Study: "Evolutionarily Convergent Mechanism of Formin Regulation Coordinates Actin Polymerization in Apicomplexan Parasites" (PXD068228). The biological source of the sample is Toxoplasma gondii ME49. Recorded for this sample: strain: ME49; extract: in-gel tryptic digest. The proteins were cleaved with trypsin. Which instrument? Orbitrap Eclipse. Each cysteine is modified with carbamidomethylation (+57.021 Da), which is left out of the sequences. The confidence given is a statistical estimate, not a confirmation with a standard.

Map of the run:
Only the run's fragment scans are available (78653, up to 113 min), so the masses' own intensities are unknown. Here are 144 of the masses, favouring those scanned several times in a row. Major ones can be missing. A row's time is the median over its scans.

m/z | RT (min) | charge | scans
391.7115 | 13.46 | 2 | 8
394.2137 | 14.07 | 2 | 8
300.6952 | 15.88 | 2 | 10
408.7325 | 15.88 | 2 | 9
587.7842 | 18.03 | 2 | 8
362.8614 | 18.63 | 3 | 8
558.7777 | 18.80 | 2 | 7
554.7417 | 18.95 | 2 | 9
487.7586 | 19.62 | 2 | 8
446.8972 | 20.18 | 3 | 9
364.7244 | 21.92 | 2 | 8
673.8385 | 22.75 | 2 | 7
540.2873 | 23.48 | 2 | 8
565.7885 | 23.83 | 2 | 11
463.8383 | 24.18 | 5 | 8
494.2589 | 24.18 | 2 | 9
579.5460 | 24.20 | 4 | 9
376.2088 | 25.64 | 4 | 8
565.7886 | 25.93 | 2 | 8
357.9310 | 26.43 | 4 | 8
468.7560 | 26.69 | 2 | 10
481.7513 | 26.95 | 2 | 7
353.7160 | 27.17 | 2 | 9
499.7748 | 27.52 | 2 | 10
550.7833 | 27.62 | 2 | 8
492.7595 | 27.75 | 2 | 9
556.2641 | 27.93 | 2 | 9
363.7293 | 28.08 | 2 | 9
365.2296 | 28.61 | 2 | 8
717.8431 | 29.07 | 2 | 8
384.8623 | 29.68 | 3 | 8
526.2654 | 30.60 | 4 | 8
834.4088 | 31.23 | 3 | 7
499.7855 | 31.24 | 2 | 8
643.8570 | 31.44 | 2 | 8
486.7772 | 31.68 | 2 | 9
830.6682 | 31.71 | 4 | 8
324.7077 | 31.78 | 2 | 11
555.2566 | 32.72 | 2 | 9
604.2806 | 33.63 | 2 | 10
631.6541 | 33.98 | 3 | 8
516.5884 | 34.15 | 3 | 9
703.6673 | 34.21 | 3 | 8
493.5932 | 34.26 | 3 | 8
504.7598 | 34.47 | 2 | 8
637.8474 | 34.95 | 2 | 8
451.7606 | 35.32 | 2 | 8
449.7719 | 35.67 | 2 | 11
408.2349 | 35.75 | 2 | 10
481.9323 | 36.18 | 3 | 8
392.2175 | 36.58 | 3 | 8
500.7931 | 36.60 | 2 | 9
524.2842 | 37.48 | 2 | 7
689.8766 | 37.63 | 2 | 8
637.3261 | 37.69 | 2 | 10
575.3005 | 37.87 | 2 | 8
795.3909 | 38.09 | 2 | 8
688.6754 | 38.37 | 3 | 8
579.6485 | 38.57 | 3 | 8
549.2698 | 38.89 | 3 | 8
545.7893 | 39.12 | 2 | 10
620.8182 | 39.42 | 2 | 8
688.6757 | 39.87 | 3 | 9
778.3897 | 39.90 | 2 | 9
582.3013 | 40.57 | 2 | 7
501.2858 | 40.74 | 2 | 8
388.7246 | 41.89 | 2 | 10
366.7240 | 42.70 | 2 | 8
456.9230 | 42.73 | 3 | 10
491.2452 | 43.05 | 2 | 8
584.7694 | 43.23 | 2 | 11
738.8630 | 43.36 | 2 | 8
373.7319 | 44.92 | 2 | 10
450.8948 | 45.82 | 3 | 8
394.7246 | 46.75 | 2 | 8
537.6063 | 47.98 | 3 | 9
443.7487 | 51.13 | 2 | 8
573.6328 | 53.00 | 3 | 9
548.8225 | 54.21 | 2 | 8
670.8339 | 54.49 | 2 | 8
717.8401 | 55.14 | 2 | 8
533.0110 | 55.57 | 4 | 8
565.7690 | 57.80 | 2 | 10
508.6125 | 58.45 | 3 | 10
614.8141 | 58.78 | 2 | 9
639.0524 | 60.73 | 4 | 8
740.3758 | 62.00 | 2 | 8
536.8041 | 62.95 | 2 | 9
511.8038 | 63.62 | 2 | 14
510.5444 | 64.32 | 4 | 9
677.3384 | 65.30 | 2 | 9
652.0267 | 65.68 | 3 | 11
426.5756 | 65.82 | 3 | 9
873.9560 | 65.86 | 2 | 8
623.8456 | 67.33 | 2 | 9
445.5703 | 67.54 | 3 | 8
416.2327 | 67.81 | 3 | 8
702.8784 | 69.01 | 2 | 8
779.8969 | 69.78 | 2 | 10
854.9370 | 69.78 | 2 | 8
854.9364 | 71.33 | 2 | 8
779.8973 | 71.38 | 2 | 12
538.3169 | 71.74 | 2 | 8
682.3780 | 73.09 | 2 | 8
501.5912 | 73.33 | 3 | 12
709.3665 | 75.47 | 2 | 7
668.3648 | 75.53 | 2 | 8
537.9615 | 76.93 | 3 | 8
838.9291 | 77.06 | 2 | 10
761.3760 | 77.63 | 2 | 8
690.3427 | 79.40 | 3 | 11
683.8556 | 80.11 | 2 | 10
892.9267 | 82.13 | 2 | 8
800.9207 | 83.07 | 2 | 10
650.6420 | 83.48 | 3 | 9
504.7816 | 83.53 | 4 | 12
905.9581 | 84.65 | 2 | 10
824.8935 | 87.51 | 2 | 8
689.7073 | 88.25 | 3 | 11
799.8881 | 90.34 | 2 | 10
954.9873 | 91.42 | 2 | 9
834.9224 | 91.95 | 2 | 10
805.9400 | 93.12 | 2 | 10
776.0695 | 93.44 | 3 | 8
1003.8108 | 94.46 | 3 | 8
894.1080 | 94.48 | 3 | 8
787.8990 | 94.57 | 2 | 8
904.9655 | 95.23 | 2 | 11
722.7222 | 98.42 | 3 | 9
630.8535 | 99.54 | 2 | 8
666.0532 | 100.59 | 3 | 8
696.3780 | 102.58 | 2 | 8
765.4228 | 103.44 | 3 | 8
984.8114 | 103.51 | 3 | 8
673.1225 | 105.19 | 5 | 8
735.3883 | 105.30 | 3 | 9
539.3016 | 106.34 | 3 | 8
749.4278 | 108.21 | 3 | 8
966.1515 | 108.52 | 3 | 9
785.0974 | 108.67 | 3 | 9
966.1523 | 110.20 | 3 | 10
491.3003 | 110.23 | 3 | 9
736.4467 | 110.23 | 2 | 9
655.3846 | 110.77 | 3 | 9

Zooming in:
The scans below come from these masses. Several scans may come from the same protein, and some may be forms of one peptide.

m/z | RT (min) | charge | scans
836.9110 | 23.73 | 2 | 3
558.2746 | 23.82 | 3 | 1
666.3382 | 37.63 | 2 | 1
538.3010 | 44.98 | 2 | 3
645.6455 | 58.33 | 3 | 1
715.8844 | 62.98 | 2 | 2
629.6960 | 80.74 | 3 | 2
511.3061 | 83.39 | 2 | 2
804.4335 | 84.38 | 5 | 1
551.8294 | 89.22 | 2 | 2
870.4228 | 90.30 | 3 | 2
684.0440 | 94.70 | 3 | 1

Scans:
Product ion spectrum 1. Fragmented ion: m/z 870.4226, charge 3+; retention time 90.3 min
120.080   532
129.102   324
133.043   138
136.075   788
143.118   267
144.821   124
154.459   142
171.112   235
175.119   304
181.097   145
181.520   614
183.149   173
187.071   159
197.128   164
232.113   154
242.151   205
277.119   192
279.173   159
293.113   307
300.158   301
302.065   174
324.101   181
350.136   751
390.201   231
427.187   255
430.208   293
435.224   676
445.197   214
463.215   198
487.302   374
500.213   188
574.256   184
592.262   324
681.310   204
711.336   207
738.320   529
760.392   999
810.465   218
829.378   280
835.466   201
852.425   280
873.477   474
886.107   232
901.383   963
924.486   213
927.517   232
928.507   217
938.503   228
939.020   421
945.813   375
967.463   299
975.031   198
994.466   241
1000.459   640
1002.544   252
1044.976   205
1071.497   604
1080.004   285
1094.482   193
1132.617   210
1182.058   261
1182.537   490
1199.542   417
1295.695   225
Peaks accounted for:
175.119	y1 +R
738.320	y6
901.383	y7 +Y
1000.459	y8 +V
1071.497	y9 +A
1199.542	y10 +Q
445.197	b4
1182.537	y10-NH3
1182.058	y21-H2O(2+)
427.187	b4-H2O
300.158	IDA internal
136.075	imm(Y)
What it could be:
1) IDDTIDASQQPLLQAVYGNNYDR [90%]
Source protein: KDEL endoplasmic reticulum proteinretention receptor 2 (KDELR2), putative (TGME49_294040, A0A125YHM7)

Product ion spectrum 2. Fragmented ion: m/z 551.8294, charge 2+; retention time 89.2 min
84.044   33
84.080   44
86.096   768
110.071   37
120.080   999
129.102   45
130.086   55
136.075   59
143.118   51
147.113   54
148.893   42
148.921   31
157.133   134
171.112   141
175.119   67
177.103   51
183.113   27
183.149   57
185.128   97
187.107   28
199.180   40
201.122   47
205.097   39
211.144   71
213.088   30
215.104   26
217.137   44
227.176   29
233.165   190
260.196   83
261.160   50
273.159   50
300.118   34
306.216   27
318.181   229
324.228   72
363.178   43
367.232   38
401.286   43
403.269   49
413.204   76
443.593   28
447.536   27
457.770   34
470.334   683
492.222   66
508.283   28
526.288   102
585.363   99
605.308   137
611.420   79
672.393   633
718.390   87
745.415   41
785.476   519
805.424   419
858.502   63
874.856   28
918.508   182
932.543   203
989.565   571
Peaks accounted for:
147.113	y1 +K
260.196	y2 +L
470.334	y4 +PL
585.363	y5 +D
672.393	y6 +S
785.476	y7 +L
932.543	y8 +F
989.565	y9 +G
171.112	b2 +LG
318.181	b3 +F
129.102	y1-H2O
130.086	y1-NH3
457.770	y8-H2O(2+)
143.118	a2
177.103	GF-CO internal
183.113	LS-H2O internal
183.149	PL-CO internal
199.180	LL-CO internal
201.122	LS internal
205.097	GF internal
211.144	PL internal
213.088	DP internal
227.176	LL internal
233.165	FL-CO internal
261.160	FL internal
300.118	SDP internal
324.228	PLL internal
413.204	LSDP internal
84.080	imm(K-NH3)
86.096	imm(L/I)
120.080	imm(F)
What it could be:
1) LGFLSDPLLK [99%]
Source protein: Transmembrane protein (TGME49_220890, S8FDY4)
Likely interfering peptide: ALISILEGMR, 2+, precursor 551.82. Ions: y1 175.119, b2 185.128, y3 363.178, y4 492.222, y5 605.308, y6 718.390, y7 805.424, y8 918.508

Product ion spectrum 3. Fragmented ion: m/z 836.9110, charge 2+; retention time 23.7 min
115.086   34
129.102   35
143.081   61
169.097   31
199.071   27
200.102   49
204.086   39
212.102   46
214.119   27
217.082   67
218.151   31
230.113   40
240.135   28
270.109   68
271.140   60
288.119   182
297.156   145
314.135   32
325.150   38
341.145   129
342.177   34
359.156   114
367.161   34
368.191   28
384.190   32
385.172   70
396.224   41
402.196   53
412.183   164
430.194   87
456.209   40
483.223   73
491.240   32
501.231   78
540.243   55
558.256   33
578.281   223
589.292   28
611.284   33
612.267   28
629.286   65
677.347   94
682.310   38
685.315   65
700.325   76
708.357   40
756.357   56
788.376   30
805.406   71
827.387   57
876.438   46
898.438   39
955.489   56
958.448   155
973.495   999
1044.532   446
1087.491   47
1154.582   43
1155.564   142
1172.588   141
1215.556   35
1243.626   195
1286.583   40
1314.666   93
Peaks accounted for:
218.151	y2 +AK
578.281	y6
677.347	y7 +V
805.406	y8 +Q
876.438	y9 +A
973.495	y10 +P
1044.532	y11 +A
1172.588	y12 +Q
1243.626	y13 +A
1314.666	y14 +A
143.081	b2 +AA
230.113	b3 +S
359.156	b4 +E
430.194	b5 +A
501.231	b6 +A
629.286	b7 +Q
700.325	b8 +A
129.102	y1-H2O
788.376	y8-NH3
955.489	y10-H2O
1154.582	y12-H2O
1155.564	y12-NH3
212.102	b3-H2O
341.145	b4-H2O
412.183	b5-H2O
483.223	b6-H2O
611.284	b7-H2O
612.267	b7-NH3
682.310	b8-H2O
115.086	a2
402.196	a5
169.097	AP internal
199.071	SE-H2O internal
200.102	AQ internal
217.082	SE internal
240.135	APA internal
270.109	ASE-H2O internal
271.140	AAQ internal
288.119	ASE internal
297.156	QAP internal
342.177	AAQA internal
368.191	AQAP internal
396.224	PAQV internal
What it could be:
1) AASEAAQAPAQVSSDAAK [99%]
Source protein: Methyltransferase, putative (TGME49_310070, A0A125YVY6)

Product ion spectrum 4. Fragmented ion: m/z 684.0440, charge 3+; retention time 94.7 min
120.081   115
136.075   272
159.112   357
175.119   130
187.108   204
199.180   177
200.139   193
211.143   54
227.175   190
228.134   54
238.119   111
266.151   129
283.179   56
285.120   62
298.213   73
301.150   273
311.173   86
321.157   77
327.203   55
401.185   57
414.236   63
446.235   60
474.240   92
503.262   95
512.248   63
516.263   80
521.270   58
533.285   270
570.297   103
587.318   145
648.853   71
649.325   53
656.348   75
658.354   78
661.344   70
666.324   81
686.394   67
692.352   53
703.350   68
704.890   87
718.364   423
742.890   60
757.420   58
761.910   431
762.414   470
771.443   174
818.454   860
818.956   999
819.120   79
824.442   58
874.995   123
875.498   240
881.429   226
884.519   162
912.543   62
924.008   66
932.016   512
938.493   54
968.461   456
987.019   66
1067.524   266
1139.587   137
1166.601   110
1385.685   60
Peaks accounted for:
175.119	y1 +R
533.285	y4 +PNF
661.344	y5 +Q
718.364	y6 +G
881.429	y7 +Y
968.461	y8 +S
1067.524	y9 +V
1166.601	y10 +V
227.175	b2 +IL
298.213	b3 +A
771.443	b8
884.519	b9 +I
516.263	y4-NH3
199.180	a2
311.173	PGGV internal
587.318	PGGVYI internal
120.081	imm(F)
136.075	imm(Y)
What it could be:
1) ILAPGGVYIVVSYGQPNFR [99%]
Source protein: Methyltransferase, putative (TGME49_310070, A0A125YVY6)

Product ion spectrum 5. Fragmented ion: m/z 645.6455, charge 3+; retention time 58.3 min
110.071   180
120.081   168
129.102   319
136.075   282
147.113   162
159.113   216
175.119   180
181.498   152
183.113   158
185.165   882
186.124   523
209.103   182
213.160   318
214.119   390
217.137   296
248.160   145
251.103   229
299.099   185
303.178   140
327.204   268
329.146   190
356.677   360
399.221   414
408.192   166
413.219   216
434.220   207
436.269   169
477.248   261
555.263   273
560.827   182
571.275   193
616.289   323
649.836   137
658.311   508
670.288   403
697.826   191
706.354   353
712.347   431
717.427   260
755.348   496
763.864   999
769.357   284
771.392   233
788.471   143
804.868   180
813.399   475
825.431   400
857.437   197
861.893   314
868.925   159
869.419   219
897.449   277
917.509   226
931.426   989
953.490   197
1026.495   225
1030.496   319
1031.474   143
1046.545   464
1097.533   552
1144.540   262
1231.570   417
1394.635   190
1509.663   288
Peaks accounted for:
175.119	y1 +R
303.178	y2 +Q
434.220	y3 +M
571.275	y4 +H
658.311	y5 +S
771.392	y6 +I
931.426	y7 +C
1030.496	y8 +V
1144.540	y9 +N
1231.570	y10 +S
616.289	y10(2+)
1394.635	y11 +Y
697.826	y11(2+)
1509.663	y12 +D
804.868	y13(2+) +V
861.893	y14(2+) +N
213.160	b2 +IV
327.204	b3 +N
209.103	y3-NH3(2+)
185.165	a2
329.146	NVD internal
110.071	imm(H)
136.075	imm(Y)
What it could be:
1) IVNVDYSNVCISHMQR [99%]
Source protein: Methyltransferase, putative (TGME49_310070, A0A125YVY6)

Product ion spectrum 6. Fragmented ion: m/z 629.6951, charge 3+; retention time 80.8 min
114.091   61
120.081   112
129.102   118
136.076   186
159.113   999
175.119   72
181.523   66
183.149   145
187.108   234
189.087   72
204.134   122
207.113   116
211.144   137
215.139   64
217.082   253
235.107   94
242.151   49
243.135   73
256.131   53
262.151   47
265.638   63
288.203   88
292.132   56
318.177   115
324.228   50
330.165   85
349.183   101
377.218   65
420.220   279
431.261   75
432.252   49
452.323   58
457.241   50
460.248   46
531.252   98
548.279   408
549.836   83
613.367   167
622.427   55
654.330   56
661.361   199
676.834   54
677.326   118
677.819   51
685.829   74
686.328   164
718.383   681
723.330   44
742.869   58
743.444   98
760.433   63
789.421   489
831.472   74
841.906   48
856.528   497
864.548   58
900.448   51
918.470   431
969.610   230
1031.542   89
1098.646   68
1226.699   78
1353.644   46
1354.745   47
Peaks accounted for:
175.119	y1 +R
262.151	y2 +S
349.183	y3 +S
420.220	y4 +A
548.279	y5 +Q
661.361	y6 +L
718.383	y7 +G
789.421	y8 +A
918.470	y9 +E
1031.542	y10 +L
235.107	b2 +YA
292.132	b3 +G
743.444	b7
856.528	b8 +L
969.610	b9 +L
1098.646	b10 +E
549.836	b10(2+)
1226.699	b12 +AG
531.252	y5-NH3
265.638	y5-H2O(2+)
900.448	y9-H2O
207.113	a2
183.149	PI-CO internal
211.144	PI internal
215.139	LE-CO internal
242.151	LQ internal
243.135	LE internal
324.228	PIL internal
452.323	LKPI internal
136.076	imm(Y)
What it could be:
1) YAGLKPILLEAGLQASSR [99%]
Source protein: Methyltransferase, putative (TGME49_310070, A0A125YVY6)

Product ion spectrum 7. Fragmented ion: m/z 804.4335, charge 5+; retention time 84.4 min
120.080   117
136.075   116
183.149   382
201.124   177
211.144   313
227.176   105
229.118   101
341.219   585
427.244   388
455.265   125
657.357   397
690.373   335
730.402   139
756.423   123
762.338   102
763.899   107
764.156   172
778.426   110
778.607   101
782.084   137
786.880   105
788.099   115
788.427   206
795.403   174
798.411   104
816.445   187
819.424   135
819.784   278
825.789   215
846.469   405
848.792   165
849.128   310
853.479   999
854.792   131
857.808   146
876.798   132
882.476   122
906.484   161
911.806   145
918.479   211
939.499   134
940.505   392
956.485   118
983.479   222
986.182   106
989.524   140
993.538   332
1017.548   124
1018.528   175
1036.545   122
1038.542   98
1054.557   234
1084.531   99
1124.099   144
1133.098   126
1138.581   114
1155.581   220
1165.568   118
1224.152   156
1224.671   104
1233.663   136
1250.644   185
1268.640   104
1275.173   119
Peaks accounted for:
341.219	y3 +PPK
455.265	y4 +N
657.357	y6 +TT
756.423	y7 +V
853.479	y8 +P
427.244	y8(2+)
940.505	y9 +S
1054.557	y10 +N
1155.581	y11 +T
211.144	b2 +IP
778.426	b7
825.789	b23(3+)
1036.545	y10-H2O
1138.581	y11-NH3
763.899	y15-NH3(2+)
183.149	a2
What it could be:
1) IPPIEIDLQHVHVVGRPTADISSLSTSTNSPVTTNPPK [90%]
Source protein: KDEL endoplasmic reticulum proteinretention receptor 2 (KDELR2), putative (TGME49_294040, A0A125YHM7)

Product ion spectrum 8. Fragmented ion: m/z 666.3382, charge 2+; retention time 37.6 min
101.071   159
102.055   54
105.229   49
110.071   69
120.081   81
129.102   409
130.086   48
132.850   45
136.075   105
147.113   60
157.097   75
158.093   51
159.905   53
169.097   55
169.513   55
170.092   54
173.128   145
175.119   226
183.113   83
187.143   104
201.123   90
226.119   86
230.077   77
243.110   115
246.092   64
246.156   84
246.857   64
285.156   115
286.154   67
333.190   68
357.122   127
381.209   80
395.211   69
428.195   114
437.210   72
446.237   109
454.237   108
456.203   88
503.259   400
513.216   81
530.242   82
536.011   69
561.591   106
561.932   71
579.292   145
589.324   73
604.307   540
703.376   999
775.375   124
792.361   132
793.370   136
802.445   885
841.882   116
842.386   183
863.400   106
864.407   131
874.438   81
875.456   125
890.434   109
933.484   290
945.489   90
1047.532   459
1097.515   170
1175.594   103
Peaks accounted for:
175.119	y1 +R
446.237	y4 +PSS
503.259	y5 +G
604.307	y6 +T
703.376	y7 +V
802.445	y8 +V
933.484	y9 +M
1047.532	y10 +N
1175.594	y11 +Q
157.097	b2 +GV
285.156	b3 +Q
530.242	b5 +NM
158.093	y1-NH3
579.292	y11-H2O(2+)
513.216	b5-NH3
129.102	a2
173.128	VT-CO internal
183.113	VT-H2O internal
201.123	VT internal
243.110	QN internal
246.092	NM internal
101.071	imm(Q)
What it could be:
1) GVQNMVVTGPSSR [99%]
Source protein: Transmembrane protein (TGME49_220890, S8FDY4)

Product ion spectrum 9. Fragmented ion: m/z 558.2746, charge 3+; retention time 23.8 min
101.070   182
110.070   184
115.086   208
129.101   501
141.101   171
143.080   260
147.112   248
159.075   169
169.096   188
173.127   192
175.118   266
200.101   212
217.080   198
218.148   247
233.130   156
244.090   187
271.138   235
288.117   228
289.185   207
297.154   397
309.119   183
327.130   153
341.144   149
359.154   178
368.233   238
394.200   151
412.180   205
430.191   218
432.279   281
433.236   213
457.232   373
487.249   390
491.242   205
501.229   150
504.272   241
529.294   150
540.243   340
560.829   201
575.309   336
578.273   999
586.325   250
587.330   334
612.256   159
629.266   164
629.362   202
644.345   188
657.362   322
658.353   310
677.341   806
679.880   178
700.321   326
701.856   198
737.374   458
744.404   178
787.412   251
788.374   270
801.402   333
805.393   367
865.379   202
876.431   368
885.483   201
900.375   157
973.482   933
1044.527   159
The same neutral mass as scan 3, at another charge and at about the same time. The peaks in common include scan 3's b8, y2, y6, y7, y8, y9, y10 and y11.
Peaks accounted for:
147.112	y1 +K
218.148	y2 +A
289.185	y3 +A
491.242	y5 +SD
578.273	y6 +S
677.341	y7 +V
805.393	y8 +Q
876.431	y9 +A
973.482	y10 +P
487.249	y10(2+)
1044.527	y11 +A
143.080	b2 +AA
359.154	b4 +SE
430.191	b5 +A
501.229	b6 +A
700.321	b8 +QA
129.101	y1-H2O
788.374	y8-NH3
394.200	y8-H2O(2+)
341.144	b4-H2O
412.180	b5-H2O
612.256	b7-NH3
115.086	a2
141.101	AP-CO internal
159.075	AS internal
169.096	AP internal
200.101	AQ internal
217.080	SE internal
271.138	AAQ internal
288.117	ASE internal
297.154	QAP internal
101.070	imm(Q)
What it could be:
1) AASEAAQAPAQVSSDAAK [99%]
Source protein: Methyltransferase, putative (TGME49_310070, A0A125YVY6)

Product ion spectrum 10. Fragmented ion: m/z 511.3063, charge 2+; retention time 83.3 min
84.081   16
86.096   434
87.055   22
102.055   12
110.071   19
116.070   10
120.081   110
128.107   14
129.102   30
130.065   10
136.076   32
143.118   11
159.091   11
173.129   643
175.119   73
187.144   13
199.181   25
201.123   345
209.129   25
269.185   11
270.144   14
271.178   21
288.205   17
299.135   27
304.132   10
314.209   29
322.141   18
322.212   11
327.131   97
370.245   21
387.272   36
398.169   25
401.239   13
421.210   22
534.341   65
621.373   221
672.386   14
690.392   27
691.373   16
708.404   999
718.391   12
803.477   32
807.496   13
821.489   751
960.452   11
Peaks accounted for:
175.119	y1 +R
288.205	y2 +L
387.272	y3 +V
534.341	y4 +F
621.373	y5 +S
708.404	y6 +S
821.489	y7 +I
201.123	b2 +SL
314.209	b3 +I
401.239	b4 +S
271.178	y2-NH3
370.245	y3-NH3
690.392	y6-H2O
691.373	y6-NH3
803.477	y7-H2O
173.129	a2
304.132	SSF-H2O internal
322.141	SSF internal
421.210	SSFV internal
86.096	imm(L/I)
120.081	imm(F)
What it could be:
1) SLISSFVLR [99%]
Source protein: KDEL endoplasmic reticulum proteinretention receptor 2 (KDELR2), putative (TGME49_294040, A0A125YHM7)

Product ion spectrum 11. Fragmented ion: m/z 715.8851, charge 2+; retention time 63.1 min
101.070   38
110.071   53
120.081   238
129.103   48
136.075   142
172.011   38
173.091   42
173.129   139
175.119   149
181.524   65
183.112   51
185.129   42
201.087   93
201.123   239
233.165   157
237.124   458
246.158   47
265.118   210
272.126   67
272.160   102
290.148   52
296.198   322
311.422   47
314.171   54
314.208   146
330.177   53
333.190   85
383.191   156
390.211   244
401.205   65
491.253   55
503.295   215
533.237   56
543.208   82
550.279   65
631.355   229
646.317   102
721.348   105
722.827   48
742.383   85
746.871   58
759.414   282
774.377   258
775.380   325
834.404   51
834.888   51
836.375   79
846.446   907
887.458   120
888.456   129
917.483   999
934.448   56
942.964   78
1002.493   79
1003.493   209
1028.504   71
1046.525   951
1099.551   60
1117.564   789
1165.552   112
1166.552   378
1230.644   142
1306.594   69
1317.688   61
Peaks accounted for:
175.119	y1 +R
246.158	y2 +A
333.190	y3 +S
390.211	y4 +G
503.295	y5 +L
631.355	y6 +Q
759.414	y7 +Q
846.446	y8 +S
917.483	y9 +A
1046.525	y10 +E
1117.564	y11 +A
1230.644	y12 +L
1317.688	y13 +S
201.123	b2 +LS
314.208	b3 +L
742.383	y7-NH3
1099.551	y11-H2O
550.279	y11-H2O(2+)
183.112	b2-H2O
296.198	b3-H2O
173.129	a2
173.091	AE-CO internal
185.129	LA internal
201.087	AE internal
272.126	AEA internal
272.160	SLA internal
314.171	LAE internal
401.205	SLAE internal
101.070	imm(Q)
What it could be:
1) LSLAEASQQLGSAR [99%]
Source protein: KDEL endoplasmic reticulum proteinretention receptor 2 (KDELR2), putative (TGME49_294040, A0A125YHM7)
Likely interfering peptide: TYYDIGALQDDR, 2+, precursor 715.33. Ions: b2 265.118, y2 290.148, b4 543.208, y5 646.317, y7 774.377, y8 887.458, y9 1002.493, y10 1165.552

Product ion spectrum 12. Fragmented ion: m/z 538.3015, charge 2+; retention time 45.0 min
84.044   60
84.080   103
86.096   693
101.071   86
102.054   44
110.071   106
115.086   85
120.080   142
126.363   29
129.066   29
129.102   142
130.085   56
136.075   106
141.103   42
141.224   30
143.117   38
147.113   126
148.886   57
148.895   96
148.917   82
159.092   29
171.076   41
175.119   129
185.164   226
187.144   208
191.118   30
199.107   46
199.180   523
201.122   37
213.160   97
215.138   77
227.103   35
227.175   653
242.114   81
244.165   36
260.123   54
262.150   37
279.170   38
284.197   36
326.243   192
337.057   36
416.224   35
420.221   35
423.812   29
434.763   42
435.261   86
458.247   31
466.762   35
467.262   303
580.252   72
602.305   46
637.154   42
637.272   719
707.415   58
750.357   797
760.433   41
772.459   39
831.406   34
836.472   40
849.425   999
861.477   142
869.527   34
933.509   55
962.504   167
Peaks accounted for:
175.119	y1 +R
262.150	y2 +S
420.221	y4 +GT
580.252	y5 +C
637.272	y6 +G
750.357	y7 +L
849.425	y8 +V
962.504	y9 +L
227.175	b2 +IL
326.243	b3 +V
831.406	y8-H2O
199.180	a2
185.164	LV-CO internal
213.160	LV internal
86.096	imm(L/I)
What it could be:
1) ILVLGCGTSR [99%]
Source protein: Methyltransferase, putative (TGME49_310070, A0A125YVY6)

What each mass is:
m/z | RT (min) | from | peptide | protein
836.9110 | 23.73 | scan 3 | AASEAAQAPAQVSSDAAK | Methyltransferase, putative (A0A125YVY6)
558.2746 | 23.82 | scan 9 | AASEAAQAPAQVSSDAAK | Methyltransferase, putative (A0A125YVY6)
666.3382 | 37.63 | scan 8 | GVQNMVVTGPSSR | Transmembrane protein (S8FDY4)
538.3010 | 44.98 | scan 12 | ILVLGCGTSR | Methyltransferase, putative (A0A125YVY6)
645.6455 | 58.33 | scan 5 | IVNVDYSNVCISHMQR | Methyltransferase, putative (A0A125YVY6)
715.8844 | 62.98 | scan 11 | LSLAEASQQLGSAR | KDEL endoplasmic reticulum proteinretention receptor 2 (KDELR2), putative (A0A125YHM7)
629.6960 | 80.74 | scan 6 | YAGLKPILLEAGLQASSR | Methyltransferase, putative (A0A125YVY6)
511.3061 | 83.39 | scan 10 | SLISSFVLR | KDEL endoplasmic reticulum proteinretention receptor 2 (KDELR2), putative (A0A125YHM7)
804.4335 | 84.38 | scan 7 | IPPIEIDLQHVHVVGRPTADISSLSTSTNSPVTTNPPK | KDEL endoplasmic reticulum proteinretention receptor 2 (KDELR2), putative (A0A125YHM7)
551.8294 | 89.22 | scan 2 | LGFLSDPLLK | Transmembrane protein (S8FDY4)
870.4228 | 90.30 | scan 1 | IDDTIDASQQPLLQAVYGNNYDR | KDEL endoplasmic reticulum proteinretention receptor 2 (KDELR2), putative (A0A125YHM7)
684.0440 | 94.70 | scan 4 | ILAPGGVYIVVSYGQPNFR | Methyltransferase, putative (A0A125YVY6)

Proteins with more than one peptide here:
- Scans 1, 7, 10 and 11: 4 peptides of KDEL endoplasmic reticulum proteinretention receptor 2 (KDELR2), putative (TGME49_294040, A0A125YHM7). These scans cover residues 240-323 of its 400 residues.
- Scans 2 and 8: 2 peptides of Transmembrane protein (TGME49_220890, S8FDY4). These scans cover residues 135-147 and 413-422 of its 454 residues.
- Scans 3, 4, 5, 6, 9 and 12: 5 peptides of Methyltransferase, putative (TGME49_310070, A0A125YVY6). These scans cover residues 27-54, 67-82, 140-158 and 202-219 of its 224 residues.